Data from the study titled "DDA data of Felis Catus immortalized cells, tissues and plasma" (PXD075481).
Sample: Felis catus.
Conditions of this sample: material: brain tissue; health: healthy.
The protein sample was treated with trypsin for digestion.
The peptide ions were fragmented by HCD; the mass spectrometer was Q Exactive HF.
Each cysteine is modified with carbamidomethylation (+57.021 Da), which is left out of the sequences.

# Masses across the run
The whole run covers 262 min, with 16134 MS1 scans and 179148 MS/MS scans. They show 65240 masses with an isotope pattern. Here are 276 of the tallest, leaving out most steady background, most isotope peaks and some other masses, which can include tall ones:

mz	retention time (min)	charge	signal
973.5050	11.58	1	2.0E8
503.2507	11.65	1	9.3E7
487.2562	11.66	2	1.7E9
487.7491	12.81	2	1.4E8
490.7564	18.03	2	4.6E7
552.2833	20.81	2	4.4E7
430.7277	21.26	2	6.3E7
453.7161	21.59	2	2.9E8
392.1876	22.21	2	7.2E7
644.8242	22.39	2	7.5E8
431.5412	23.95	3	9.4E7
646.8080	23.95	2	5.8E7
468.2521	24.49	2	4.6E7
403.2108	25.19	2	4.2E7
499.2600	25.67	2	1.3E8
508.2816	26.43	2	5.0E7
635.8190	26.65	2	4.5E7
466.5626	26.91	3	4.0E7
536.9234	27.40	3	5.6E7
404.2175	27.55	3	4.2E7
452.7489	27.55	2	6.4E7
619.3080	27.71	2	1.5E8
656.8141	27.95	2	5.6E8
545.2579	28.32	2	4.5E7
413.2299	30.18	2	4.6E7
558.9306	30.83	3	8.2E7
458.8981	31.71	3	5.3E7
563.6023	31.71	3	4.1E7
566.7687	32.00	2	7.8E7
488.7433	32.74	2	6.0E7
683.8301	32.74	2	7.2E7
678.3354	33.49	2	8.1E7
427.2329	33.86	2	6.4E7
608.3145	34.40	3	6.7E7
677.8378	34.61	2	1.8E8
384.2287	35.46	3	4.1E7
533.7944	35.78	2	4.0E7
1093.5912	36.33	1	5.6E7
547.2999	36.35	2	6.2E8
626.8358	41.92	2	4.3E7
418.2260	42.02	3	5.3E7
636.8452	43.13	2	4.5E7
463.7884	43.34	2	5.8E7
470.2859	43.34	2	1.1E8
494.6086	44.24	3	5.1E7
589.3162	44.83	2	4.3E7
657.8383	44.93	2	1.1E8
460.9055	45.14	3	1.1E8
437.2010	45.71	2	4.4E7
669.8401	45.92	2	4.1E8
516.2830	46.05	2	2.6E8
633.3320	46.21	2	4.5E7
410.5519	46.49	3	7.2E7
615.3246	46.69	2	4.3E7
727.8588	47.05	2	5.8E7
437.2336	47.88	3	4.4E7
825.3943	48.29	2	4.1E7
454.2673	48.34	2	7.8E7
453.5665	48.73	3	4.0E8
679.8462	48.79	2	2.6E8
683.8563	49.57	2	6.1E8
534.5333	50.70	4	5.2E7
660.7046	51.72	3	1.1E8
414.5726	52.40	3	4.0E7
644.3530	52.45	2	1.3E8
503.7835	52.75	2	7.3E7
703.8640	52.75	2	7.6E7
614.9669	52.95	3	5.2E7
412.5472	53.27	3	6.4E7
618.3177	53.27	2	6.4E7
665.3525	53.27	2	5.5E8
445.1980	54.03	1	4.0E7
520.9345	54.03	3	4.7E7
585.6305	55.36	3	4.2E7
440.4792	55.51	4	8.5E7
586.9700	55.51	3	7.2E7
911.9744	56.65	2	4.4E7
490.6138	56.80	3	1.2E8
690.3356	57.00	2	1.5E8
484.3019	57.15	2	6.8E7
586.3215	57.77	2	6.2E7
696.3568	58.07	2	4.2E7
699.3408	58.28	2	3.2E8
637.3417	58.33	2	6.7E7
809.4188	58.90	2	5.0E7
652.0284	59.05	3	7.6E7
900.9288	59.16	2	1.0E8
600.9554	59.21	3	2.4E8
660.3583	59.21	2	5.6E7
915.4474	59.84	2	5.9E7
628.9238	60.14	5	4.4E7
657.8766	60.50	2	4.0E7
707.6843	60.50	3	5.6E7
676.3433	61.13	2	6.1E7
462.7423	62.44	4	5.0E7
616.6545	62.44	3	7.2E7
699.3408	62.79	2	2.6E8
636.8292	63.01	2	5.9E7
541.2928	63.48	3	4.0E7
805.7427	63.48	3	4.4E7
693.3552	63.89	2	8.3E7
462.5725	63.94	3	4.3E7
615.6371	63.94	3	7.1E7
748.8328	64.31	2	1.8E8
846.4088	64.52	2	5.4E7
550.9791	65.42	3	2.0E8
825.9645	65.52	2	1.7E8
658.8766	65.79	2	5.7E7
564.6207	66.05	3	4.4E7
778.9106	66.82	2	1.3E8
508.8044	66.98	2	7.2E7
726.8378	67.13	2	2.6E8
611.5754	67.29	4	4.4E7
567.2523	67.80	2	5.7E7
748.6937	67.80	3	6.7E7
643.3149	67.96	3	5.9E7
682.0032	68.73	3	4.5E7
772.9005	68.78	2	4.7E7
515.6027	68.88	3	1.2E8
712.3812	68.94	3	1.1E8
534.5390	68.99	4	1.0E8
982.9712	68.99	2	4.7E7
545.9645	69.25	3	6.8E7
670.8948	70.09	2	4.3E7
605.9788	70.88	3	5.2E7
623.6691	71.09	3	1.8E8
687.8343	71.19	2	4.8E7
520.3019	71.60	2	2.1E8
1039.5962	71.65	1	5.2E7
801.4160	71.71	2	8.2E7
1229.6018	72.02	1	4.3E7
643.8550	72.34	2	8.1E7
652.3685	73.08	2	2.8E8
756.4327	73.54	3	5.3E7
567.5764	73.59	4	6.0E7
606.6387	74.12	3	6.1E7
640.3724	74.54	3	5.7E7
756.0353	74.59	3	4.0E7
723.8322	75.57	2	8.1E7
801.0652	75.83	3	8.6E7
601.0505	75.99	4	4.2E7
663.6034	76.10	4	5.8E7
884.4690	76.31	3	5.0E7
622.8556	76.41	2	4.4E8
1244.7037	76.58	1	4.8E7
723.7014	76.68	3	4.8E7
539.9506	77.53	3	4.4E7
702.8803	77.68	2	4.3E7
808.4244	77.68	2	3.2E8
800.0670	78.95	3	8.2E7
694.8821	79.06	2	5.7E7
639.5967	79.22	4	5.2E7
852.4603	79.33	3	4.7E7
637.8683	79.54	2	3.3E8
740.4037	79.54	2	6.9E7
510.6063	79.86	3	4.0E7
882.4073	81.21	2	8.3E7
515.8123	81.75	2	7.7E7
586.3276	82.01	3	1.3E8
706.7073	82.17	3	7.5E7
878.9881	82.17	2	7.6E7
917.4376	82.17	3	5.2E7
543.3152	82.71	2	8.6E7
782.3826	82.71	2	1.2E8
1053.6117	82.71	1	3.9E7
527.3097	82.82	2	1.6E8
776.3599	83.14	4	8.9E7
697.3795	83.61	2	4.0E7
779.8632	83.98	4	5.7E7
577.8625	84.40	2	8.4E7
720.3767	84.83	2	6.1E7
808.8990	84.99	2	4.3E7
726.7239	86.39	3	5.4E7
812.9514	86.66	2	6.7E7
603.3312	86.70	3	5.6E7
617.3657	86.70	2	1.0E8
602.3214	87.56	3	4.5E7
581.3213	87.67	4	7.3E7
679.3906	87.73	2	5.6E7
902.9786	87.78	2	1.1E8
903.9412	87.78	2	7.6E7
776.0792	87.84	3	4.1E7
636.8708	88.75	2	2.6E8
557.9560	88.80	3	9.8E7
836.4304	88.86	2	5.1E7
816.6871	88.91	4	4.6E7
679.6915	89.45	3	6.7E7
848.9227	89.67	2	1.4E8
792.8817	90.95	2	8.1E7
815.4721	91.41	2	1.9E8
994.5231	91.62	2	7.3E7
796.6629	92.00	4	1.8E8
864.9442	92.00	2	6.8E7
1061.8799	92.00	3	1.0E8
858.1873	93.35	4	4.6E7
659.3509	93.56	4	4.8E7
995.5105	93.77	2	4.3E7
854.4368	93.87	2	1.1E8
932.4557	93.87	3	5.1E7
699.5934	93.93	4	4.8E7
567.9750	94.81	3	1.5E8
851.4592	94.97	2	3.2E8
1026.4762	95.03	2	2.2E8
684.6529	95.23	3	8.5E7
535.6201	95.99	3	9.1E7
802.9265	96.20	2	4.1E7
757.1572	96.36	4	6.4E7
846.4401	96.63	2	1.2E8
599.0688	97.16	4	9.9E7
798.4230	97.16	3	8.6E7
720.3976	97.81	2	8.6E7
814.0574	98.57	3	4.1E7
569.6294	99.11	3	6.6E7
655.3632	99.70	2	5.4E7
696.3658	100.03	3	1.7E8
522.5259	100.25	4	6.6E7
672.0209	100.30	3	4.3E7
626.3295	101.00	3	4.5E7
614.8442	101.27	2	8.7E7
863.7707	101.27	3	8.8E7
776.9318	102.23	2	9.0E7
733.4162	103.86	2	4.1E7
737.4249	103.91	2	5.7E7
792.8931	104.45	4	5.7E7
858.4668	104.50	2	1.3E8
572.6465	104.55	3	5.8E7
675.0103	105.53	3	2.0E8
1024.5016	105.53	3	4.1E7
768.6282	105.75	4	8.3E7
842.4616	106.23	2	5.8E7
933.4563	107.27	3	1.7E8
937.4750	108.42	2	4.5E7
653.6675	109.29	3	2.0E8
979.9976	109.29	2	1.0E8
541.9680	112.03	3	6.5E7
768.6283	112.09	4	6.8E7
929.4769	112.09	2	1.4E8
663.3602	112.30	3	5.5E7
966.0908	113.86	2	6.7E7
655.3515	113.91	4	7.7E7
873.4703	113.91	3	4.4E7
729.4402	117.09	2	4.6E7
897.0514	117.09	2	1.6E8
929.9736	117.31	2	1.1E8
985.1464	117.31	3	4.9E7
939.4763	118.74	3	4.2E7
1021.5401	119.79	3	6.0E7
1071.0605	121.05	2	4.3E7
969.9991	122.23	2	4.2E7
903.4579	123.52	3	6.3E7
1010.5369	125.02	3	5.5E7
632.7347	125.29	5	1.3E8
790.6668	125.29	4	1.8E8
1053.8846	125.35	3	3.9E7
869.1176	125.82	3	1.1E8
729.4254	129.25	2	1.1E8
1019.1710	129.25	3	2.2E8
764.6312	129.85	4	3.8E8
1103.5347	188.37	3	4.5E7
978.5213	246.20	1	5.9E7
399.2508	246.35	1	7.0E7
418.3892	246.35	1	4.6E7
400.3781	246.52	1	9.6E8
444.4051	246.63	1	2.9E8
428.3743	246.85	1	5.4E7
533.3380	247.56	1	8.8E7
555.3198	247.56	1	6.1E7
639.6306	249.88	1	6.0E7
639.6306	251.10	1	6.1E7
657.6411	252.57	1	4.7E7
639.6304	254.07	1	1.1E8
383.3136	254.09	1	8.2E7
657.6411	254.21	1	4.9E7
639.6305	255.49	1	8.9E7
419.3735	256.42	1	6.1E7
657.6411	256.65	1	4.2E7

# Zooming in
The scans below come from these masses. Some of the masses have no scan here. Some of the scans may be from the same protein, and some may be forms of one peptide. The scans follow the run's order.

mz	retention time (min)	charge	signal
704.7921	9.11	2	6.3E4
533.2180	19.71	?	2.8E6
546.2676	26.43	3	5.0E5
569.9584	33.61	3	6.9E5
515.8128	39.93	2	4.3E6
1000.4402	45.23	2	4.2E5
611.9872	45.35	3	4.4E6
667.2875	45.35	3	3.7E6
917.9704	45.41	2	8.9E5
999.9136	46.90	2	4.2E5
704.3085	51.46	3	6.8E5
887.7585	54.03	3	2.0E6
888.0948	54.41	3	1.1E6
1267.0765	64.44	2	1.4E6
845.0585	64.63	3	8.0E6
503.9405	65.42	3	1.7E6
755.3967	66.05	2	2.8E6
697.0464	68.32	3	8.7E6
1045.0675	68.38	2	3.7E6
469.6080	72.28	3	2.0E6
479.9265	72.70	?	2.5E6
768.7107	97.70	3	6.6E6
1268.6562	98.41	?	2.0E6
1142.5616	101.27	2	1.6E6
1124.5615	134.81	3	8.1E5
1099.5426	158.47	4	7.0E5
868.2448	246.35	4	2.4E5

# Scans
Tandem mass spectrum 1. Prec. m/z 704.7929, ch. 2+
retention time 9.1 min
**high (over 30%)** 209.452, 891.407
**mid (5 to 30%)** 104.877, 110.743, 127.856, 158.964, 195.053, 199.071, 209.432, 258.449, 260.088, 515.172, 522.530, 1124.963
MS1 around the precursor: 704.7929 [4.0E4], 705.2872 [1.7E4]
Annotation: 891.407 (y(9)) | 260.088 (b(3))
Matches:
1. DGSEEPGSETSDAK (toss-up)
Protein: Microtubule-associated protein (MAPT, A0ABI7XER1), if the peptide is right

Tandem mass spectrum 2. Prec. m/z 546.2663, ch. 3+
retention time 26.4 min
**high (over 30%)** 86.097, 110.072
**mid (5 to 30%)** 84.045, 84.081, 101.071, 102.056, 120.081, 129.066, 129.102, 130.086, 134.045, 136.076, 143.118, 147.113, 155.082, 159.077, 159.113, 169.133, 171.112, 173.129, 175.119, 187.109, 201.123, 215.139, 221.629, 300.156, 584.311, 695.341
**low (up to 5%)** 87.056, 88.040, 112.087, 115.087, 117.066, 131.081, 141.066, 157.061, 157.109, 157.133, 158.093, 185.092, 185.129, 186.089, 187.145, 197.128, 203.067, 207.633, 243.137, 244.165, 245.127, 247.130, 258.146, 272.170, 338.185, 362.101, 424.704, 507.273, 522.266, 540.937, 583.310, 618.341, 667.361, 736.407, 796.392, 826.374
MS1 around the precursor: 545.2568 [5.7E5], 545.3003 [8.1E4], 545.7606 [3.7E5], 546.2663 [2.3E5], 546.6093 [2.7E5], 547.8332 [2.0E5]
Annotation: 175.119 (y(1)) | 507.273 (y(4)) | 695.341 (y(6)) | 157.109 (b(2)^2) | 221.629 (b(3)^2) | 522.266 (b(8)^2) | 158.093 (y(1)-NH3) | 667.361 (b(5)-NH3) | 796.392 (b(6)-NH3) | 84.045 (imm(E-H2O)) | 86.097 (imm(L/I)) | 87.056 (imm(N)) | 102.056 (imm(E)) | 112.087 (imm(R-NH3)) | 120.081 (imm(F))
Matches:
1. RRELEEETSAFNR (near certain)
Protein: Septin-type G domain-containing protein (SEPTIN8, A0ABI7ZP90)

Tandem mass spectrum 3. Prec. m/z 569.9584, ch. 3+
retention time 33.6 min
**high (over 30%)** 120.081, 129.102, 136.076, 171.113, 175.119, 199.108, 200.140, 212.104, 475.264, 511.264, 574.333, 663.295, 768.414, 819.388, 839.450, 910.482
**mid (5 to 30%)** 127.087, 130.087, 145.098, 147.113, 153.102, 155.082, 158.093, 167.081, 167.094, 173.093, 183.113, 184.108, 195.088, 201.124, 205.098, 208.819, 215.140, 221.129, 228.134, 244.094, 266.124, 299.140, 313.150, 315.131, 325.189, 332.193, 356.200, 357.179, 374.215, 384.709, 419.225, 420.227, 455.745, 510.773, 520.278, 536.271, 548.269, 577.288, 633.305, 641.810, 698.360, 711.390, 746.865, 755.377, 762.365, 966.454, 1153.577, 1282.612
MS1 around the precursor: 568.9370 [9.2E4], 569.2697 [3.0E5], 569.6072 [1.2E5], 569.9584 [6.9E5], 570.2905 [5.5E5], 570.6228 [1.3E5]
Annotation: 175.119 (y(1)) | 374.215 (y(3)) | 475.264 (y(4)) | 574.333 (y(5)) | 711.390 (y(6)) | 356.200 (y(6)^2) | 768.414 (y(7)) | 384.709 (y(7)^2) | 839.450 (y(8)) | 420.227 (y(8)^2) | 910.482 (y(9)) | 455.745 (y(9)^2) | 1153.577 (y(11)) | 577.288 (y(11)^2) | 1282.612 (y(12)) | 641.810 (y(12)^2) | 698.360 (y(13)^2) | 755.377 (y(14)^2) | 536.271 (y(15)^3) | 199.108 (b(2)) | 313.150 (b(3)) | 158.093 (y(1)-NH3) | 510.773 (y(10)-H2O^2) | 511.264 (y(10)-NH3^2) | 633.305 (y(12)-NH3^2) | 746.865 (y(14)-NH3^2) | 171.113 (a(2)) | 167.094 (internal GH-CO) | 183.113 (internal VT-H2O) | 184.108 (internal PN-CO) | 195.088 (internal GH) | 200.140 (internal NL-CO) | 201.124 (internal VT) | 212.104 (internal PN) | 228.134 (internal NL) | 244.094 (internal DQ) | 266.124 (internal AGH) | 315.131 (internal DQA) | 325.189 (internal PNL) | 357.179 (internal NLE)
Matches:
1. TPNLEDQAAGHVTQAR (near certain)
Protein: Microtubule-associated protein (MAPT, A0ABI7XER1)

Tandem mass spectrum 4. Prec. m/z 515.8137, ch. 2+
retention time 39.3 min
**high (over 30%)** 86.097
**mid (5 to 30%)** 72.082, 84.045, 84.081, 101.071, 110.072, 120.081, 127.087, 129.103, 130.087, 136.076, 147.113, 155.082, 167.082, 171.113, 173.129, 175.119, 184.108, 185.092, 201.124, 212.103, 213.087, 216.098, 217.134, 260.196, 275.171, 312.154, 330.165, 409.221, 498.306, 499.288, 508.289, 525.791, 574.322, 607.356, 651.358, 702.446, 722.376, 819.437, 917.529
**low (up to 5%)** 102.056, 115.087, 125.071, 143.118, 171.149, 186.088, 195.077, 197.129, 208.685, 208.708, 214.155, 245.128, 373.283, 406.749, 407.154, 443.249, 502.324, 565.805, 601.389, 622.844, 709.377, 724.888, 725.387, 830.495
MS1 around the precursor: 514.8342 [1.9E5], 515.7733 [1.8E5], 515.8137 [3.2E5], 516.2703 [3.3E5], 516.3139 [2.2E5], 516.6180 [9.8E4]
Annotation: 147.113 (y(1)) | 260.196 (y(2)) | 373.283 (y(3)) | 502.324 (y(4)) | 601.389 (y(5)) | 702.446 (y(6)) | 830.495 (y(7)) | 917.529 (y(8)) | 201.124 (b(2)) | 129.103 (y(1)-H2O) | 130.087 (y(1)-NH3) | 406.749 (y(7)-H2O^2) | 312.154 (b(3)-NH3) | 173.129 (a(2)) | 330.165 (internal TVE) | 443.249 (internal TVEI) | 72.082 (imm(V)) | 84.045 (imm(E-H2O)) | 84.081 (imm(K-NH3)) | 86.097 (imm(L/I)) | 101.071 (imm(Q)) | 102.056 (imm(E))
Matches:
1. ISQTVEILK (near certain)
Protein: Septin (SEPTIN5, A0ABI7YMP8)

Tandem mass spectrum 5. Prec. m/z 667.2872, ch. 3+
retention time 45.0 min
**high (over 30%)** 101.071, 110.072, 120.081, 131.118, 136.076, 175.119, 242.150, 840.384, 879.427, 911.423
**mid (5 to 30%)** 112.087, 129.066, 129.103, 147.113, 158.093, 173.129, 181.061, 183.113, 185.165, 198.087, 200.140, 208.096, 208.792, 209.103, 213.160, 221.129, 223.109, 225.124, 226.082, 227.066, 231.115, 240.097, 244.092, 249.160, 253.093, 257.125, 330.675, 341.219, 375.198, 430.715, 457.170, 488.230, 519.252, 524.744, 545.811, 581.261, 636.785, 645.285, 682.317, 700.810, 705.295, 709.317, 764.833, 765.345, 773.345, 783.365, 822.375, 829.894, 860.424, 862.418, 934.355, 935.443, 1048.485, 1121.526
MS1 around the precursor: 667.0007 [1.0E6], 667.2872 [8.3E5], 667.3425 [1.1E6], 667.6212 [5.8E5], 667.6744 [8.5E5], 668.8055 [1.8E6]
Annotation: 175.119 (y(1)) | 519.252 (y(5)) | 682.317 (y(6)) | 783.365 (y(7)) | 840.384 (y(8)) | 911.423 (y(9)) | 1048.485 (y(10)) | 524.744 (y(10)^2) | 705.295 (y(13)^2) | 244.092 (b(2)) | 158.093 (y(1)-NH3) | 223.109 (y(4)-NH3^2) | 765.345 (y(7)-H2O) | 822.375 (y(8)-H2O) | 226.082 (b(2)-H2O) | 227.066 (b(2)-NH3) | 934.355 (b(8)-H2O) | 101.071 (a(1)) | 110.072 (imm(H)) | 112.087 (imm(R-NH3)) | 120.081 (imm(F)) | 136.076 (imm(Y))
Matches:
1. QDFTVMDDHAGTYGTGER (near certain)
Protein: Microtubule-associated protein (MAPT, A0ABI7XER1)

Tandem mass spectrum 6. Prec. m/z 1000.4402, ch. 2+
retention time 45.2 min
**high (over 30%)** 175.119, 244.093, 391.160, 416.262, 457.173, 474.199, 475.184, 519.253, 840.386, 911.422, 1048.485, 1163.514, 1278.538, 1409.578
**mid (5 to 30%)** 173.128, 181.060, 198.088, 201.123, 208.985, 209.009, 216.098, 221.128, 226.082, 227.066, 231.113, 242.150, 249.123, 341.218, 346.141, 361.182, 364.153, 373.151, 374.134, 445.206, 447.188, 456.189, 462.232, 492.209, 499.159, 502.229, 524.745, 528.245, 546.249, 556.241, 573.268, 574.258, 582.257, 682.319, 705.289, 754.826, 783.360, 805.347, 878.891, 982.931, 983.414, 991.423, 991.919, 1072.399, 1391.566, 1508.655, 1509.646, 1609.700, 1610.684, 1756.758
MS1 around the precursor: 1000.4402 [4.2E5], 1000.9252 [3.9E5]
Same neutral mass as scan 5, in a different charge state and at about the same time. The peaks in common include that scan's y(5), y(6), y(7), y(8), y(9), y(10), y(10)^2 and y(13)^2.
Annotation: 175.119 (y(1)) | 361.182 (y(3)) | 462.232 (y(4)) | 519.253 (y(5)) | 682.319 (y(6)) | 783.360 (y(7)) | 840.386 (y(8)) | 911.422 (y(9)) | 1048.485 (y(10)) | 524.745 (y(10)^2) | 1163.514 (y(11)) | 582.257 (y(11)^2) | 1278.538 (y(12)) | 1409.578 (y(13)) | 705.289 (y(13)^2) | 1508.655 (y(14)) | 754.826 (y(14)^2) | 1609.700 (y(15)) | 805.347 (y(15)^2) | 1756.758 (y(16)) | 878.891 (y(16)^2) | 244.093 (b(2)) | 391.160 (b(3)) | 492.209 (b(4)) | 445.206 (y(4)-NH3) | 502.229 (y(5)-NH3) | 1391.566 (y(13)-H2O) | 226.082 (b(2)-H2O) | 227.066 (b(2)-NH3) | 373.151 (b(3)-H2O) | 374.134 (b(3)-NH3) | 474.199 (b(4)-H2O) | 475.184 (b(4)-NH3) | 573.268 (b(5)-H2O) | 574.258 (b(5)-NH3) | 1072.399 (b(9)-NH3) | 216.098 (a(2)) | 991.423 (p-H2O^2) | 991.919 (p-NH3^2) | 173.128 (internal TV-CO) | 201.123 (internal TV) | 221.128 (internal FT-CO) | 231.113 (internal FT-H2O) | 249.123 (internal FT) | 346.141 (internal VMD) | 364.153 (internal DFT) | 499.159 (internal MDDH) | 1509.646 (y(14) M+1)
Matches:
1. QDFTVMDDHAGTYGTGER (near certain)
Protein: Microtubule-associated protein (MAPT, A0ABI7XER1)

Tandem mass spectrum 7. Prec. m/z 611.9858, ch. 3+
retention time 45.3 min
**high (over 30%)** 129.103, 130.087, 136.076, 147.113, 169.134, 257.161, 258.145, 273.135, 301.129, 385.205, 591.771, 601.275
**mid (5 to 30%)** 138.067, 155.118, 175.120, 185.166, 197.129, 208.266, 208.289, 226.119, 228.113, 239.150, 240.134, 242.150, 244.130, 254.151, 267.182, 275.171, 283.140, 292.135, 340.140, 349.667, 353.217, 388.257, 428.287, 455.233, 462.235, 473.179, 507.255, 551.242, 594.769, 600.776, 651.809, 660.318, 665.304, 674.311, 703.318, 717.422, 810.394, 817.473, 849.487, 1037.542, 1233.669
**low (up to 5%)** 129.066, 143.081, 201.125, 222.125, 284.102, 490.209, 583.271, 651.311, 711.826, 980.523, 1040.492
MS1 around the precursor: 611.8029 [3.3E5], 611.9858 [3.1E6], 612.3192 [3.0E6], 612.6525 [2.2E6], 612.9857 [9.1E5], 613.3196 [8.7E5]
Annotation: 147.113 (y(1)) | 275.171 (y(2)) | 388.257 (y(3)) | 849.487 (y(8)) | 980.523 (y(9)) | 1037.542 (y(10)) | 1233.669 (y(12)) | 301.129 (b(2)) | 473.179 (b(4)) | 601.275 (b(5)) | 349.667 (b(6)^2) | 600.776 (b(12)^2) | 674.311 (b(13)^2) | 129.103 (y(1)-H2O) | 130.087 (y(1)-NH3) | 257.161 (y(2)-H2O) | 258.145 (y(2)-NH3) | 717.422 (y(6)-H2O) | 340.140 (b(3)-H2O) | 583.271 (b(5)-H2O) | 292.135 (b(5)-H2O^2) | 591.771 (b(12)-H2O^2) | 665.304 (b(13)-H2O^2) | 273.135 (a(2)) | 169.134 (internal PV-CO) | 197.129 (internal PV) | 242.150 (internal IQ) | 244.130 (internal DK) | 254.151 (internal PVG) | 136.076 (imm(Y))
Matches:
1. HYGDKPVGMGGTFVIQK (near certain)
Protein: Chromosome 11 open reading frame 54 (CD1H11orf54, A0ABI7XIT2)

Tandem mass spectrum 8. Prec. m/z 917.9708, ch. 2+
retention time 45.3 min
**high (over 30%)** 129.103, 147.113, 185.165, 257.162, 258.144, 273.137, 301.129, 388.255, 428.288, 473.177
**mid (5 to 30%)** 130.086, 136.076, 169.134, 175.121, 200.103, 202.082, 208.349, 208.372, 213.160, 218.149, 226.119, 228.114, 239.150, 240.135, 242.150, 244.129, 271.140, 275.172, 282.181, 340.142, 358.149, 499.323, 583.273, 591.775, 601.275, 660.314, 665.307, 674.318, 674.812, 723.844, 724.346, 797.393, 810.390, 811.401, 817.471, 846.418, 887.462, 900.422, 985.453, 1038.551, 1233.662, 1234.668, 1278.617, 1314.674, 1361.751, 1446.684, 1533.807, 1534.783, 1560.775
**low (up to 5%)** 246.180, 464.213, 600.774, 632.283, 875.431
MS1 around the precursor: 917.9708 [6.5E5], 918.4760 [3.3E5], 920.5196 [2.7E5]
Annotation: 147.113 (y(1)) | 275.172 (y(2)) | 388.255 (y(3)) | 1233.662 (y(12)) | 1361.751 (y(13)) | 1533.807 (y(15)) | 301.129 (b(2)) | 358.149 (b(3)) | 473.177 (b(4)) | 601.275 (b(5)) | 797.393 (b(7)) | 985.453 (b(9)) | 600.774 (b(12)^2) | 674.318 (b(13)^2) | 1446.684 (b(14)) | 723.844 (b(14)^2) | 129.103 (y(1)-H2O) | 130.086 (y(1)-NH3) | 257.162 (y(2)-H2O) | 258.144 (y(2)-NH3) | 340.142 (b(3)-H2O) | 591.775 (b(12)-H2O^2) | 665.307 (b(13)-H2O^2) | 273.137 (a(2)) | 185.165 (internal VI-CO) | 213.160 (internal VI) | 242.150 (internal IQ) | 244.129 (internal DK) | 464.213 (internal YGDK) | 136.076 (imm(Y)) | 724.346 (b(14)^2 M+1) | 1234.668 (y(12) M+1)
Matches:
1. HYGDKPVGMGGTFVIQK via the M+1 peak (near certain)
Protein: Chromosome 11 open reading frame 54 (CD1H11orf54, A0ABI7XIT2)

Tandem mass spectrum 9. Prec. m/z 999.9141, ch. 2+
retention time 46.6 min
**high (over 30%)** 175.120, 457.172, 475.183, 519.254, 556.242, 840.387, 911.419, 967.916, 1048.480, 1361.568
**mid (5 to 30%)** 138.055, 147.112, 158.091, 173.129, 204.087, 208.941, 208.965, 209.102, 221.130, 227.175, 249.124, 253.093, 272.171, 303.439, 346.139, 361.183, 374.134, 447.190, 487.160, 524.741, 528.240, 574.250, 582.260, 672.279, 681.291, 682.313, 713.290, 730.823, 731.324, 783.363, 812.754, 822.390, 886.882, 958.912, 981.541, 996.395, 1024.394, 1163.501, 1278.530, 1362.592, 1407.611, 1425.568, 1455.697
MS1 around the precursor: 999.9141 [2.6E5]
Compared with scan 5, this peptide measures about 1.03 Da lighter. Shared peaks include scan 5's y(1), y(5), y(6), y(7), y(8), y(9), y(10) and y(10)^2.
Annotation: 175.120 (y(1)) | 361.183 (y(3)) | 519.254 (y(5)) | 682.313 (y(6)) | 783.363 (y(7)) | 840.387 (y(8)) | 911.419 (y(9)) | 1048.480 (y(10)) | 524.741 (y(10)^2) | 1163.501 (y(11)) | 582.260 (y(11)^2) | 1278.530 (y(12)) | 1425.568 (y(13)) | 713.290 (y(13)^2) | 886.882 (y(16)^2) | 374.134 (b(3)) | 475.183 (b(4)) | 574.250 (b(5)) | 158.091 (y(1)-NH3) | 1361.568 (y(13)-CH4SO) | 681.291 (y(13)-CH4SO^2) | 457.172 (b(4)-H2O) | 556.242 (b(5)-H2O) | 1024.394 (b(9)-CH4SO) | 346.139 (a(3)) | 447.190 (a(4)) | 967.916 (p-CH4SO^2) | 209.102 (internal HA) | 221.130 (internal FT-CO) | 249.124 (internal FT) | 253.093 (internal DH)
Matches:
1. [Gln->pyro-Glu]-QDFTVM[Oxidation]DDHAGTYGTGER (near certain)
Protein: Microtubule-associated protein (MAPT, A0ABI7XER1)

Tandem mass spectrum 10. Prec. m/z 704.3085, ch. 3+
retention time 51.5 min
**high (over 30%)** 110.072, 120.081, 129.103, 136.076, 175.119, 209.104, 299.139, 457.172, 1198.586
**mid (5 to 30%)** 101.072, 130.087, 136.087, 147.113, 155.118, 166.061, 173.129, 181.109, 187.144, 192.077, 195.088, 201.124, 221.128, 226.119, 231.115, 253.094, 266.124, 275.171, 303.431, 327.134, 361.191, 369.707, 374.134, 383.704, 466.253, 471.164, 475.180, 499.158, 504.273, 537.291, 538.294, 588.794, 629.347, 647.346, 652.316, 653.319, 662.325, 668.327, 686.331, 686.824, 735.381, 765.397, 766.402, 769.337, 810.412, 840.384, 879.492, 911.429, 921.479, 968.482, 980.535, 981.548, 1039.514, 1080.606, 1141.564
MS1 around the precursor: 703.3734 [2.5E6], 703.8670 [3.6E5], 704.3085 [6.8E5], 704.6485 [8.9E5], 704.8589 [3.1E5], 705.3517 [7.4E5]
Relative to scan 9, the neutral mass is about 112.09 Da heavier. Recurring here: scan 9's b(3) and b(4). Shifted by that mass, divided by the ion's charge: scan 9's y(13)^2 to 769.337 (y(14)^2 here).
Annotation: 147.113 (y(1)) | 647.346 (y(6)) | 810.412 (y(7)) | 968.482 (y(9)) | 1039.514 (y(10)) | 588.794 (y(11)^2) | 769.337 (y(14)^2) | 374.134 (b(3)) | 475.180 (b(4)) | 129.103 (y(1)-H2O) | 130.087 (y(1)-NH3) | 457.172 (b(4)-H2O) | 266.124 (internal HAG) | 499.158 (internal MDDH) | 101.072 (imm(Q)) | 110.072 (imm(H)) | 120.081 (imm(F)) | 136.076 (imm(Y))
Matches:
1. [Gln->pyro-Glu]-QDFTVMDDHAGTYGTGERK (near certain)
Protein: Microtubule-associated protein (MAPT, A0ABI7XER1)
Probable second peptide in the scan: YYVTIIDAPGHR (2+, m/z 702.87): 175.119 (y(1)) | 327.134 (b(2)) | 466.253 (y(4)) | 537.291 (y(5)) | 652.316 (y(6)) | 765.397 (y(7))

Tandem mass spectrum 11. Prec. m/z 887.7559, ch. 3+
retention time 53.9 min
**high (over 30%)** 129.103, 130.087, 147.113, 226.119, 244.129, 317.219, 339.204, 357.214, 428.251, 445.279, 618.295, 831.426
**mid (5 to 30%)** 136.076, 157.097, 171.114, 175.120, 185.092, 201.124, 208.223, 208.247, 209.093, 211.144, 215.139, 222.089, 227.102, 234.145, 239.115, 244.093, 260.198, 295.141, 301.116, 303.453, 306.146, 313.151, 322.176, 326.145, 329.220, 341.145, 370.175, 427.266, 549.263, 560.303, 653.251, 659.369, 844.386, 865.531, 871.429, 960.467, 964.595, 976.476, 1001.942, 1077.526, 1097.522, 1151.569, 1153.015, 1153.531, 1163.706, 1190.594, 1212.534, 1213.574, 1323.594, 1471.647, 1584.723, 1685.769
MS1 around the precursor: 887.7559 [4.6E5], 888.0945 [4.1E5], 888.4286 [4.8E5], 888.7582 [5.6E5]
Annotation: 147.113 (y(1)) | 260.198 (y(2)) | 317.219 (y(3)) | 445.279 (y(4)) | 560.303 (y(5)) | 659.369 (y(6)) | 831.426 (y(8)) | 960.467 (y(9)) | 1097.522 (y(10)) | 549.263 (y(10)^2) | 1212.534 (y(11)) | 1471.647 (y(13)) | 1584.723 (y(14)) | 1685.769 (y(15)) | 1153.015 (y(21)^2) | 244.129 (b(2)) | 357.214 (b(3)) | 976.476 (b(9)) | 1077.526 (b(10)) | 1190.594 (b(11)) | 1001.942 (b(18)^2) | 129.103 (y(1)-H2O) | 130.087 (y(1)-NH3) | 427.266 (y(4)-H2O) | 428.251 (y(4)-NH3) | 1323.594 (y(12)-NH3) | 226.119 (b(2)-H2O) | 227.102 (b(2)-NH3) | 339.204 (b(3)-H2O) | 329.220 (a(3)) | 157.097 (internal PS-CO) | 171.114 (internal GL) | 185.092 (internal PS) | 211.144 (internal LP) | 215.139 (internal TL) | 244.093 (internal QD) | 295.141 (internal PSQ-H2O) | 301.116 (internal DQG) | 313.151 (internal PSQ) | 370.175 (internal PSQG) | 136.076 (imm(Y))
Matches:
1. KDLPSQGSYTLMQDHEGDVDQGLK (near certain)
Protein: Microtubule-associated protein (MAPT, A0ABI7XER1)

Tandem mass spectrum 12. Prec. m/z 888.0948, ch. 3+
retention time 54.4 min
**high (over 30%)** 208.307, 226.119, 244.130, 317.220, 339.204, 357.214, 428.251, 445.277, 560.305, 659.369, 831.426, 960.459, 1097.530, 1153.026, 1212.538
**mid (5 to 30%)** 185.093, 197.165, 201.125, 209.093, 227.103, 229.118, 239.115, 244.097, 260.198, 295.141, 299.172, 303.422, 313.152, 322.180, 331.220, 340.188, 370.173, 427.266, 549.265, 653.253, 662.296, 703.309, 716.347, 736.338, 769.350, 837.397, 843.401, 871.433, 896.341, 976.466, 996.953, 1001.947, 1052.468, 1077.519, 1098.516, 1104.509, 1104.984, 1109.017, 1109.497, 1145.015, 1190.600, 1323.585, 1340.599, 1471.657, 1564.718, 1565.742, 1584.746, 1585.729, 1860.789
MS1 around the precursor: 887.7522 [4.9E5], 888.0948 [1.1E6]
Annotation: 260.198 (y(2)) | 317.220 (y(3)) | 445.277 (y(4)) | 560.305 (y(5)) | 659.369 (y(6)) | 831.426 (y(8)) | 960.459 (y(9)) | 1097.530 (y(10)) | 549.265 (y(10)^2) | 1212.538 (y(11)) | 1340.599 (y(12)) | 1471.657 (y(13)) | 736.338 (y(13)^2) | 1584.746 (y(14)) | 843.401 (y(15)^2) | 996.953 (y(18)^2) | 1104.509 (y(20)^2) | 1153.026 (y(21)^2) | 244.130 (b(2)) | 357.214 (b(3)) | 976.466 (b(9)) | 1077.519 (b(10)) | 1190.600 (b(11)) | 1564.718 (b(14)) | 1001.947 (b(18)^2) | 427.266 (y(4)-H2O) | 428.251 (y(4)-NH3) | 1323.585 (y(12)-NH3) | 662.296 (y(12)-NH3^2) | 1052.468 (y(19)-NH3^2) | 226.119 (b(2)-H2O) | 227.103 (b(2)-NH3) | 339.204 (b(3)-H2O) | 340.188 (b(3)-NH3) | 716.347 (b(13)-H2O^2) | 185.093 (internal PS) | 201.125 (internal DL-CO) | 229.118 (internal DL) | 295.141 (internal PSQ-H2O) | 299.172 (internal QGL) | 313.152 (internal PSQ) | 370.173 (internal PSQG)
Matches:
1. KDLPSQGSYTLMQDHEGDVDQGLK via the M+1 peak (near certain)
Protein: Microtubule-associated protein (MAPT, A0ABI7XER1)

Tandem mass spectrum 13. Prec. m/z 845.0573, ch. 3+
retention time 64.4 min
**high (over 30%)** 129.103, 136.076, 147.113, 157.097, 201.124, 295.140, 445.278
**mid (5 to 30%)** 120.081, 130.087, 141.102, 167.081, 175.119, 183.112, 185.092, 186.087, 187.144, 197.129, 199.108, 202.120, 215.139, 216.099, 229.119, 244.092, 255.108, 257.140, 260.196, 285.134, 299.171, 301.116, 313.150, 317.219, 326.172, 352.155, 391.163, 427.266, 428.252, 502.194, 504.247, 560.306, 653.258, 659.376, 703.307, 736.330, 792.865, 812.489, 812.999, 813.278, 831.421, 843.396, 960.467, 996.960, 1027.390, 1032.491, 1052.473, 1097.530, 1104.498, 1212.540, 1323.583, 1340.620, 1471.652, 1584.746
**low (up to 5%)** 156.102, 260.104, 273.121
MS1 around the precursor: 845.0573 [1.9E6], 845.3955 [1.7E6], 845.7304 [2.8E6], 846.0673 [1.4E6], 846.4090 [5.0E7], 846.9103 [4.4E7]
Compared with scan 11, this peptide measures about 128.10 Da lighter. Recurring here: scan 11's y(5), y(6), y(8), y(9), y(10), y(11), y(13) and y(14). Shifted by that mass: scan 11's b(3) to 229.119 (b(2) here).
Annotation: 147.113 (y(1)) | 260.196 (y(2)) | 317.219 (y(3)) | 445.278 (y(4)) | 560.306 (y(5)) | 659.376 (y(6)) | 831.421 (y(8)) | 960.467 (y(9)) | 1097.530 (y(10)) | 1212.540 (y(11)) | 1340.620 (y(12)) | 1471.652 (y(13)) | 736.330 (y(13)^2) | 1584.746 (y(14)) | 792.865 (y(14)^2) | 843.396 (y(15)^2) | 996.960 (y(18)^2) | 1104.498 (y(20)^2) | 229.119 (b(2)) | 326.172 (b(3)) | 129.103 (y(1)-H2O) | 130.087 (y(1)-NH3) | 427.266 (y(4)-H2O) | 428.252 (y(4)-NH3) | 1323.583 (y(12)-NH3) | 1052.473 (y(19)-NH3^2) | 201.124 (a(2)) | 157.097 (internal PS-CO) | 167.081 (internal PS-H2O) | 185.092 (internal PS) | 186.087 (internal QG) | 187.144 (internal TL-CO) | 197.129 (internal TL-H2O) | 215.139 (internal TL) | 216.099 (internal SQ) | 244.092 (internal QD) | 255.108 (internal SQG-H2O) | 260.104 (internal MQ) | 273.121 (internal SQG) | 295.140 (internal PSQ-H2O) | 299.171 (internal QGL) | 301.116 (internal DQG) | 313.150 (internal PSQ) | 136.076 (imm(Y))
Matches:
1. DLPSQGSYTLMQDHEGDVDQGLK (near certain)
Protein: Microtubule-associated protein (MAPT, A0ABI7XER1)

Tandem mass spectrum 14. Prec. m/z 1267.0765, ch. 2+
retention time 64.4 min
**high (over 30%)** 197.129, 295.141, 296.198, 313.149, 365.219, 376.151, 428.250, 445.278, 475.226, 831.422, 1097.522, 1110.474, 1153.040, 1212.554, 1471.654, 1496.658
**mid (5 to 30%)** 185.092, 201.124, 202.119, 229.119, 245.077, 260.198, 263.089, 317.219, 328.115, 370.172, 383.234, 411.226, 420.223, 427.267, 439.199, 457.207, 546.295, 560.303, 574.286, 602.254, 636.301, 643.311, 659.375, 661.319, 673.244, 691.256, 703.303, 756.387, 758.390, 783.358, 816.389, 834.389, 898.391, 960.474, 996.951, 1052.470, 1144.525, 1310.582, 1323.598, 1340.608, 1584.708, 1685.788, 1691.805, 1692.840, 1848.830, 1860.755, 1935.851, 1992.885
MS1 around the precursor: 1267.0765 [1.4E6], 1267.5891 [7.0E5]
Same neutral mass as scan 13, in a different charge state and at about the same time. Shared peaks include that scan's y(6), y(8), y(9), y(10), y(11), y(12), y(13) and y(18)^2.
Annotation: 260.198 (y(2)) | 317.219 (y(3)) | 445.278 (y(4)) | 560.303 (y(5)) | 659.375 (y(6)) | 831.422 (y(8)) | 960.474 (y(9)) | 1097.522 (y(10)) | 1212.554 (y(11)) | 1340.608 (y(12)) | 1471.654 (y(13)) | 1685.788 (y(15)) | 1848.830 (y(16)) | 1935.851 (y(17)) | 1992.885 (y(18)) | 996.951 (y(18)^2) | 1153.040 (y(21)^2) | 229.119 (b(2)) | 427.267 (y(4)-H2O) | 428.250 (y(4)-NH3) | 756.387 (y(7)-H2O) | 1323.598 (y(12)-NH3) | 834.389 (y(15)-H2O^2) | 1052.470 (y(19)-NH3^2) | 1144.525 (y(21)-NH3^2) | 201.124 (a(2)) | 185.092 (internal PS) | 295.141 (internal PSQ-H2O) | 313.149 (internal PSQ) | 370.172 (internal PSQG) | 457.207 (internal PSQGS)
Matches:
1. DLPSQGSYTLMQDHEGDVDQGLK (near certain)
Protein: Microtubule-associated protein (MAPT, A0ABI7XER1)

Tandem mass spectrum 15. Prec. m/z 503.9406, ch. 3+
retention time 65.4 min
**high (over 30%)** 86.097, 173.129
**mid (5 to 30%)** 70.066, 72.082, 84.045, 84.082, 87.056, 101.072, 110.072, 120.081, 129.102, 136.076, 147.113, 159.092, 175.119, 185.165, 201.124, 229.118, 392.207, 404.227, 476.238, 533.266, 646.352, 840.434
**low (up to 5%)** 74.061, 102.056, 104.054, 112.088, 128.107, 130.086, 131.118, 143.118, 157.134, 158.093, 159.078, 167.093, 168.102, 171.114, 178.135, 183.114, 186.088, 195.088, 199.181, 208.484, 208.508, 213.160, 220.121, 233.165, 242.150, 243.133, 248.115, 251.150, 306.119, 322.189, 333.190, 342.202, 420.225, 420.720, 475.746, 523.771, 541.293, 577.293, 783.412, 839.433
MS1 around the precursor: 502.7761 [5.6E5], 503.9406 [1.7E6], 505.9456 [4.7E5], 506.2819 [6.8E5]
Annotation: 175.119 (y(1)) | 333.190 (y(3)) | 404.227 (y(4)) | 533.266 (y(5)) | 646.352 (y(6)) | 783.412 (y(7)) | 392.207 (y(7)^2) | 840.434 (y(8)) | 420.720 (y(8)^2) | 541.293 (y(10)^2) | 201.124 (b(2)) | 158.093 (y(1)-NH3) | 475.746 (y(9)-H2O^2) | 476.238 (y(9)-NH3^2) | 183.114 (b(2)-H2O) | 173.129 (a(2)) | 159.078 (internal AS) | 167.093 (internal GH-CO) | 186.088 (internal QG) | 195.088 (internal GH) | 229.118 (internal LD) | 242.150 (internal LQ) | 243.133 (internal LE) | 251.150 (internal HL) | 342.202 (internal LLD) | 84.045 (imm(E-H2O)) | 86.097 (imm(L/I)) | 101.072 (imm(Q)) | 102.056 (imm(E)) | 110.072 (imm(H)) | 112.088 (imm(R-NH3))
Matches:
1. SLLDLQGHLEAASR (near certain)
Protein: RAB11 family interacting protein 5 (RAB11FIP5, A0ABI7XL84)

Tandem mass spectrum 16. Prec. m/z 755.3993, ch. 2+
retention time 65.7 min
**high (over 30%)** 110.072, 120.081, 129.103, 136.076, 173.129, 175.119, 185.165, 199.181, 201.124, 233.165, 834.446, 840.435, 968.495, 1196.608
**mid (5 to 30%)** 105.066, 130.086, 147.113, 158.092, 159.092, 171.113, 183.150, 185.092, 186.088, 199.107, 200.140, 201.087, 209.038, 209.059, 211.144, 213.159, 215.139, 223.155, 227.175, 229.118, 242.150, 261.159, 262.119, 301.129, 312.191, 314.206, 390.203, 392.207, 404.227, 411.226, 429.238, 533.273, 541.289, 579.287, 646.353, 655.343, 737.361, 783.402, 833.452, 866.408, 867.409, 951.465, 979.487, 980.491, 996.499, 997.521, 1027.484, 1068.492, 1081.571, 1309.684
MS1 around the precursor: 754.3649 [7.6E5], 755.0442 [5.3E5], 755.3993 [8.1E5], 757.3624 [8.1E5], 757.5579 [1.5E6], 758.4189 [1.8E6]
The same neutral mass as scan 15, in a different charge state and at about the same time. Recurring here: scan 15's y(1), y(4), y(5), y(6), y(7), y(7)^2, y(8) and y(10)^2.
Annotation: 175.119 (y(1)) | 404.227 (y(4)) | 533.273 (y(5)) | 646.353 (y(6)) | 783.402 (y(7)) | 392.207 (y(7)^2) | 840.435 (y(8)) | 968.495 (y(9)) | 1081.571 (y(10)) | 541.289 (y(10)^2) | 1196.608 (y(11)) | 1309.684 (y(12)) | 655.343 (y(12)^2) | 201.124 (b(2)) | 314.206 (b(3)) | 429.238 (b(4)) | 158.092 (y(1)-NH3) | 951.465 (y(9)-NH3) | 411.226 (b(4)-H2O) | 173.129 (a(2)) | 186.088 (internal QG) | 199.181 (internal LL-CO) | 201.087 (internal EA) | 227.175 (internal LL) | 229.118 (internal LD) | 242.150 (internal LQ) | 110.072 (imm(H))
Matches:
1. SLLDLQGHLEAASR (near certain)
Protein: RAB11 family interacting protein 5 (RAB11FIP5, A0ABI7XL84)

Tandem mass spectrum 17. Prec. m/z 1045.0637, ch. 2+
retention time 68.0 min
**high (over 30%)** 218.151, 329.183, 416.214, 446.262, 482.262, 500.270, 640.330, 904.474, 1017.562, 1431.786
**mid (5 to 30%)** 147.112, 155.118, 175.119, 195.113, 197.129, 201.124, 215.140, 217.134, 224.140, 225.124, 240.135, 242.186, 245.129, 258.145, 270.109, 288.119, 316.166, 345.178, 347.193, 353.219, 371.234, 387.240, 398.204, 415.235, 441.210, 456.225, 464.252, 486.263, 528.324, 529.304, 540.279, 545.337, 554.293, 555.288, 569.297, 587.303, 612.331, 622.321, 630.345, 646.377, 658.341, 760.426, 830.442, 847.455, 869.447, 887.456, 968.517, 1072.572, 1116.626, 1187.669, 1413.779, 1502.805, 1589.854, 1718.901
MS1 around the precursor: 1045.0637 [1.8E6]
Annotation: 147.112 (y(1)) | 218.151 (y(2)) | 347.193 (y(3)) | 446.262 (y(4)) | 545.337 (y(5)) | 646.377 (y(6)) | 760.426 (y(7)) | 847.455 (y(8)) | 904.474 (y(9)) | 1017.562 (y(10)) | 1116.626 (y(11)) | 1187.669 (y(12)) | 1431.786 (y(14)) | 1589.854 (y(16)) | 1718.901 (y(17)) | 371.234 (b(3)) | 500.270 (b(4)) | 587.303 (b(5)) | 658.341 (b(6)) | 1072.572 (b(10)) | 201.124 (y(2)-NH3) | 329.183 (y(3)-H2O) | 887.456 (y(9)-NH3) | 1413.779 (y(14)-H2O) | 225.124 (b(2)-H2O) | 353.219 (b(3)-H2O) | 482.262 (b(4)-H2O) | 569.297 (b(5)-H2O) | 640.330 (b(6)-H2O) | 215.140 (a(2)) | 630.345 (a(6)) | 217.134 (internal PF-CO) | 240.135 (internal KE-H2O) | 242.186 (internal LK) | 245.129 (internal PF) | 258.145 (internal KE) | 270.109 (internal ESA-H2O) | 288.119 (internal ESA) | 316.166 (internal APF) | 345.178 (internal KES) | 415.235 (internal PFAV) | 416.214 (internal KESA)
Matches:
1. ELKESAPFAVIGSNTVVEAK (near certain)
Protein: Septin (SEPTIN5, A0ABI7YMP8)

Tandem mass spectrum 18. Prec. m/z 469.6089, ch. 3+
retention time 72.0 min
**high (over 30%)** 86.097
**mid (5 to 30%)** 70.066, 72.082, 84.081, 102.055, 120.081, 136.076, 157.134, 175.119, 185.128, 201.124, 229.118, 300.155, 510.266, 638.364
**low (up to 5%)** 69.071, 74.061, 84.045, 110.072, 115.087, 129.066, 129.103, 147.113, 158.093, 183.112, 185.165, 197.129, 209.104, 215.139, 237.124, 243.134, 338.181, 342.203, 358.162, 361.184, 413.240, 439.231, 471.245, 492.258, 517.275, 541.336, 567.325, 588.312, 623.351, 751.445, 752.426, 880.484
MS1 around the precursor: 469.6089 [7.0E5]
Annotation: 147.113 (y(1)) | 74.061 (y(1)^2) | 567.325 (y(4)) | 638.364 (y(5)) | 751.445 (y(6)) | 880.484 (y(7)) | 185.128 (b(2)) | 413.240 (b(4)) | 129.103 (y(1)-H2O) | 157.134 (a(2)) | 201.124 (internal LD-CO) | 215.139 (internal IE-CO) | 229.118 (internal LD) | 243.134 (internal IE) | 300.155 (internal ALD) | 342.203 (internal LDI) | 358.162 (internal DIE) | 471.245 (internal LDIE) | 492.258 (internal ATYR) | 84.045 (imm(E-H2O)) | 84.081 (imm(K-NH3)) | 86.097 (imm(L/I)) | 102.055 (imm(E)) | 136.076 (imm(Y))
Matches:
1. LALDIEIATYRK via the M+1 peak (very likely)
Protein: Glial fibrillary acidic protein (GFAP, A0ABI7WV05)

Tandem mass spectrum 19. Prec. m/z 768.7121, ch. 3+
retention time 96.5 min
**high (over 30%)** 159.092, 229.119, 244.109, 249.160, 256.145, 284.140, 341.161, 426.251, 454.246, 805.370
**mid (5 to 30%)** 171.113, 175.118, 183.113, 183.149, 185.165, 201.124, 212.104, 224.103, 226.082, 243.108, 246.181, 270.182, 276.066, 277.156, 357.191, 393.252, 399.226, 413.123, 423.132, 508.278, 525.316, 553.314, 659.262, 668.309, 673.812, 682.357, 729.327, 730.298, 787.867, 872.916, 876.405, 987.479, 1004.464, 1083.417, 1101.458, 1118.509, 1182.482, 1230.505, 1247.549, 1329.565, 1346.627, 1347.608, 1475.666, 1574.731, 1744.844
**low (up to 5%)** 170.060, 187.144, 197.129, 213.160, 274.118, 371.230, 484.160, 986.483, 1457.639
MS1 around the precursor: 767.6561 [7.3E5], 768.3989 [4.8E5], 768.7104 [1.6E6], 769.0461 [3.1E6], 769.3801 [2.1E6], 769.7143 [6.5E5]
Annotation: 246.181 (y(2)) | 393.252 (y(3)) | 197.129 (y(3)^2) | 508.278 (y(4)) | 668.309 (y(5)) | 805.370 (y(6)) | 876.405 (y(7)) | 1004.464 (y(8)) | 1118.509 (y(9)) | 1247.549 (y(10)) | 1346.627 (y(11)) | 673.812 (y(11)^2) | 1475.666 (y(12)) | 1574.731 (y(13)) | 787.867 (y(13)^2) | 1744.844 (y(15)) | 872.916 (y(15)^2) | 277.156 (b(2)) | 1457.639 (y(12)-H2O) | 729.327 (y(12)-H2O^2) | 249.160 (a(2)) | 270.182 (internal GIV) | 341.161 (internal PWG) | 357.191 (internal WGI) | 399.226 (internal GIVE) | 413.123 (internal HCD) | 423.132 (internal CDF) | 454.246 (internal PWGI) | 484.160 (internal AHCD) | 553.314 (internal PWGIV) | 682.357 (internal PWGIVE) | 159.092 (imm(W))
Matches:
1. LYPWGIVEVENQAHCDFVK (near certain)
Protein: Septin (SEPTIN5, A0ABI7YMP8)

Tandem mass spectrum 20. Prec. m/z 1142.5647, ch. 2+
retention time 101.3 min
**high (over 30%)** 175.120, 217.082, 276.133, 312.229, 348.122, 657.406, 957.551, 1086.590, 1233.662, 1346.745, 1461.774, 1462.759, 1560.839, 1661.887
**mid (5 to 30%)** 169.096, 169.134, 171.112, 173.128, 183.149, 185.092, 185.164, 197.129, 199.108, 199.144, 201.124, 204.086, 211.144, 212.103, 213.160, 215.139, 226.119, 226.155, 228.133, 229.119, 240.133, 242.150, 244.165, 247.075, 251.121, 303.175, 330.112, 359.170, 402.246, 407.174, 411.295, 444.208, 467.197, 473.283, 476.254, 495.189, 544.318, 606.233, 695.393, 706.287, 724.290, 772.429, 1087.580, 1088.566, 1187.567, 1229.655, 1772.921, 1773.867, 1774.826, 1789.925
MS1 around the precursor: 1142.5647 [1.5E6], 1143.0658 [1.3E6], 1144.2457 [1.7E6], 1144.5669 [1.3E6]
Annotation: 175.120 (y(1)) | 303.175 (y(2)) | 402.246 (y(3)) | 473.283 (y(4)) | 544.318 (y(5)) | 657.406 (y(6)) | 772.429 (y(7)) | 957.551 (y(9)) | 1086.590 (y(10)) | 1233.662 (y(11)) | 1346.745 (y(12)) | 1461.774 (y(13)) | 1560.839 (y(14)) | 1661.887 (y(15)) | 1789.925 (y(16)) | 217.082 (b(2)) | 348.122 (b(3)) | 495.189 (b(4)) | 724.290 (b(6)) | 1772.921 (y(16)-NH3) | 330.112 (b(3)-H2O) | 606.233 (b(5)-NH3) | 706.287 (b(6)-H2O) | 467.197 (a(4)) | 171.112 (internal AV) | 173.128 (internal TV-CO) | 201.124 (internal TV) | 228.133 (internal VQ) | 229.119 (internal DL) | 242.150 (internal AAV) | 247.075 (internal DM) | 276.133 (internal FQ) | 407.174 (internal MFQ) | 444.208 (internal QTVD) | 476.254 (internal FQTV)
Matches:
1. TDMFQTVDLFEGKDLAAVQR (near certain)
Protein: Transgelin (TAGLN, A0ABI8ADB1)

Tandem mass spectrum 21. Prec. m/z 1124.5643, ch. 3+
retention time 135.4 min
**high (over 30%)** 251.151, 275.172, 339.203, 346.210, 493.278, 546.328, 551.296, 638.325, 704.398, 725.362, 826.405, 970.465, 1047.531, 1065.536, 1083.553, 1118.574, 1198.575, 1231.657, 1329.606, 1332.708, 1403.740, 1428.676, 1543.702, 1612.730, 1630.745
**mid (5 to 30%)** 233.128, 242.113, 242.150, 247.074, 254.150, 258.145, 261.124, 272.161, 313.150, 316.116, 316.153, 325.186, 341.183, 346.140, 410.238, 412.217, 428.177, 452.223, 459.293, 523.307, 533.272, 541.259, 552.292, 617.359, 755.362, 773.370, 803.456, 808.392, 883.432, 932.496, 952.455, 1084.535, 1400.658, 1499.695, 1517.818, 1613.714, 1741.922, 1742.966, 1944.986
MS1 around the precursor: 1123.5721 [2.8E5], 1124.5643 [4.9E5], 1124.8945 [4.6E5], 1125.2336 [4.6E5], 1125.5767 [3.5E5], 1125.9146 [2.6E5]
Annotation: 275.172 (y(2)) | 346.210 (y(3)) | 459.293 (y(4)) | 546.328 (y(5)) | 617.359 (y(6)) | 704.398 (y(7)) | 803.456 (y(8)) | 932.496 (y(9)) | 1047.531 (y(10)) | 1118.574 (y(11)) | 1231.657 (y(12)) | 1332.708 (y(13)) | 1403.740 (y(14)) | 1741.922 (y(17)) | 251.151 (b(2)) | 452.223 (b(4)) | 551.296 (b(5)) | 638.325 (b(6)) | 725.362 (b(7)) | 826.405 (b(8)) | 883.432 (b(9)) | 970.465 (b(10)) | 1083.553 (b(11)) | 1198.575 (b(12)) | 1329.606 (b(13)) | 1428.676 (b(14)) | 1543.702 (b(15)) | 1630.745 (b(16)) | 258.145 (y(2)-NH3) | 533.272 (b(5)-H2O) | 808.392 (b(8)-H2O) | 952.455 (b(10)-H2O) | 1065.536 (b(11)-H2O) | 1612.730 (b(16)-H2O) | 1613.714 (b(16)-NH3) | 242.150 (internal QL) | 247.074 (internal DM) | 254.150 (internal ASL-H2O) | 272.161 (internal ASL) | 313.150 (internal SPQ) | 316.116 (internal ADE) | 316.153 (internal SID) | 339.203 (internal PQL) | 410.238 (internal PQLA) | 428.177 (internal DSPQ)
Matches:
1. HLSNVSSTGSIDMVDSPQLATLADEVSASLAKQ (near certain)
Protein: Microtubule-associated protein (MAPT, A0ABI7XER1)

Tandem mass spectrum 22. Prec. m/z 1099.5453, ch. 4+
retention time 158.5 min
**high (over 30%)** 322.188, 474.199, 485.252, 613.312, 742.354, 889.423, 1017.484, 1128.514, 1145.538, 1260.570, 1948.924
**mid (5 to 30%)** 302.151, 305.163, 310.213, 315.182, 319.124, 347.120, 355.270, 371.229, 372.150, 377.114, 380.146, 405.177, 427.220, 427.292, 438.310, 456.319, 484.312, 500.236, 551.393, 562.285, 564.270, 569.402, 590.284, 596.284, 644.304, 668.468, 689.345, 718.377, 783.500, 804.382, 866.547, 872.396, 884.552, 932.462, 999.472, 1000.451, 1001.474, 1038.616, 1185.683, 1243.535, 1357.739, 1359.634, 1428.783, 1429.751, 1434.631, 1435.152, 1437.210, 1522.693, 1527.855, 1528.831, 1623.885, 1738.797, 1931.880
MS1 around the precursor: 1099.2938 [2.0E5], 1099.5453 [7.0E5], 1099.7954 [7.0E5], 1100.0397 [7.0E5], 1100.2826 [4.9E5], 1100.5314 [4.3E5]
Annotation: 322.188 (y(2)) | 485.252 (y(3)) | 613.312 (y(4)) | 742.354 (y(5)) | 889.423 (y(6)) | 1017.484 (y(7)) | 1145.538 (y(8)) | 1260.570 (y(9)) | 1359.634 (y(10)) | 1522.693 (y(11)) | 1738.797 (y(13)) | 1948.924 (y(15)) | 1434.631 (y(22)^2) | 355.270 (b(3)) | 456.319 (b(4)) | 569.402 (b(5)) | 668.468 (b(6)) | 783.500 (b(7)) | 884.552 (b(8)) | 1038.616 (b(10)) | 1185.683 (b(11)) | 1357.739 (b(13)) | 1428.783 (b(14)) | 1527.855 (b(15)) | 1437.210 (b(26)^2) | 305.163 (y(2)-NH3) | 596.284 (y(4)-NH3) | 872.396 (y(6)-NH3) | 999.472 (y(7)-H2O) | 1000.451 (y(7)-NH3) | 500.236 (y(7)-H2O^2) | 1128.514 (y(8)-NH3) | 564.270 (y(8)-H2O^2) | 1243.535 (y(9)-NH3) | 1931.880 (y(15)-NH3) | 438.310 (b(4)-H2O) | 551.393 (b(5)-H2O) | 866.547 (b(8)-H2O) | 1623.885 (b(16)-H2O) | 302.151 (internal PGF) | 315.182 (internal WK) | 319.124 (internal CW-CO) | 347.120 (internal CW) | 372.150 (internal DQQ) | 377.114 (internal SEC) | 380.146 (internal TDY) | 405.177 (internal QFE) | 427.220 (internal PITD) | 427.292 (internal LTIV) | 474.199 (internal PGFGD) | 590.284 (internal PITDY)
Matches:
1. LKLTIVDTPGFGDAVNN[Deamidated]SECWKPITDYVDQQFEQYFR (toss-up)
2. LKLTIVDTPGFGDAVN[Deamidated]NSECWKPITDYVDQQFEQYFR (long shot)
3. LKLTIVDTPGFGDAVNNSECWKPITDYVDQQFEQYFR via the M+1 peak (long shot)
Protein: Septin (SEPTIN5, A0ABI7YMP8)

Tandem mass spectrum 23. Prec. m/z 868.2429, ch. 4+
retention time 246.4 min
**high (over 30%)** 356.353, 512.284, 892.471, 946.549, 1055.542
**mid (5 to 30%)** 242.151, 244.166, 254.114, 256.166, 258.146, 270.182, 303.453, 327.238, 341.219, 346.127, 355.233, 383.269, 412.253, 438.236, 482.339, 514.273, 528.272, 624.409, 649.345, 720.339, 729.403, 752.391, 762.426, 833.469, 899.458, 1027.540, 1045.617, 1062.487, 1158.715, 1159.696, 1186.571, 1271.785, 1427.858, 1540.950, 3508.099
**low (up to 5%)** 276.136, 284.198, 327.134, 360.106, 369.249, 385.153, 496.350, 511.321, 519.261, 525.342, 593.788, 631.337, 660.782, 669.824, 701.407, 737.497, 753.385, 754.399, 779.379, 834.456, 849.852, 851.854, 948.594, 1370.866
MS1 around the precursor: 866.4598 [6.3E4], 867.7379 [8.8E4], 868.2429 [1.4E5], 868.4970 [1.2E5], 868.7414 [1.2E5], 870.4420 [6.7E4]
Annotation: 244.166 (y(2)) | 512.284 (y(5)) | 649.345 (y(6)) | 762.426 (y(7)) | 833.469 (y(8)) | 946.549 (y(9)) | 1045.617 (y(10)) | 1158.715 (y(11)) | 1271.785 (y(12)) | 1370.866 (y(13)) | 1427.858 (y(14)) | 1540.950 (y(15)) | 729.403 (b(7)) | 892.471 (b(8)) | 1055.542 (b(9)) | 528.272 (b(9)^2) | 1186.571 (b(10)) | 593.788 (b(10)^2) | 519.261 (b(9)-H2O^2) | 779.379 (b(14)-NH3^2) | 1027.540 (a(9)) | 242.151 (internal AAV) | 256.166 (internal IAA) | 270.182 (internal VLG) | 284.198 (internal VIA) | 327.134 (internal YY) | 341.219 (internal AVLG) | 355.233 (internal VIAA) | 369.249 (internal VLGV) | 383.269 (internal LGVI)
Matches:
1. LGTRAMVYYMSTTVIAAVLGVILVLAIHPGNPK via the M+1 peak (near certain)
Protein: Amino acid transporter (SLC1A2, Q9BDJ1)

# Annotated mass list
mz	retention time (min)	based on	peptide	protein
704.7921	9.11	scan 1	DGSEEPGSETSDAK (uncertain)	MAPT, if the peptide is right
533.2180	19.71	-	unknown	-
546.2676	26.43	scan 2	RRELEEETSAFNR	SEPTIN8
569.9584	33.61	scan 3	TPNLEDQAAGHVTQAR	MAPT
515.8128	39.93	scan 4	ISQTVEILK	SEPTIN5
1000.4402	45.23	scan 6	QDFTVMDDHAGTYGTGER	MAPT
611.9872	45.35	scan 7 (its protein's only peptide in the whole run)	HYGDKPVGMGGTFVIQK	CD1H11orf54 (rests on one peptide)
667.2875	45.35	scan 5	QDFTVMDDHAGTYGTGER	MAPT
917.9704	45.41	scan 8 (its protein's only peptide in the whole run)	HYGDKPVGMGGTFVIQK via the M+1 peak	CD1H11orf54 (rests on one peptide)
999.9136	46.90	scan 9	[Gln->pyro-Glu]-QDFTVM[Oxidation]DDHAGTYGTGER	MAPT
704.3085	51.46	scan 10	[Gln->pyro-Glu]-QDFTVMDDHAGTYGTGERK	MAPT
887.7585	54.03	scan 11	KDLPSQGSYTLMQDHEGDVDQGLK	MAPT
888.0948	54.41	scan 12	KDLPSQGSYTLMQDHEGDVDQGLK via the M+1 peak	MAPT
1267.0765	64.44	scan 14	DLPSQGSYTLMQDHEGDVDQGLK	MAPT
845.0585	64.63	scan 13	DLPSQGSYTLMQDHEGDVDQGLK	MAPT
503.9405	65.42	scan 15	SLLDLQGHLEAASR	RAB11FIP5
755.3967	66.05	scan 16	SLLDLQGHLEAASR	RAB11FIP5
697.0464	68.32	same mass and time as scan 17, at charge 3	ELKESAPFAVIGSNTVVEAK	SEPTIN5
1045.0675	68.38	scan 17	ELKESAPFAVIGSNTVVEAK	SEPTIN5
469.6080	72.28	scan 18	LALDIEIATYRK via the M+1 peak	GFAP
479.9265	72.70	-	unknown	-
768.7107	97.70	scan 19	LYPWGIVEVENQAHCDFVK	SEPTIN5
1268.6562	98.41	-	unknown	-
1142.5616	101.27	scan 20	TDMFQTVDLFEGKDLAAVQR	TAGLN
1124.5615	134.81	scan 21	HLSNVSSTGSIDMVDSPQLATLADEVSASLAKQ	MAPT
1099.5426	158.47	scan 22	LKLTIVDTPGFGDAVNN[Deamidated]SECWKPITDYVDQQFEQYFR (uncertain)	SEPTIN5
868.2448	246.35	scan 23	LGTRAMVYYMSTTVIAAVLGVILVLAIHPGNPK via the M+1 peak	SLC1A2

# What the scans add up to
- Scans 3, 5, 6, 9, 10, 11, 12, 13, 14 and 21: 6 peptides of Microtubule-associated protein (MAPT, A0ABI7XER1). These scans cover residues 6-47, 114-129 and 412-444 of its 446 residues. Scan 1 may belong here too.
- Scans 4, 17, 19 and 22: 4 peptides of Septin (SEPTIN5, A0ABI7YMP8). These scans cover residues 130-138, 150-186, 285-304 and 312-330 of its 417 residues.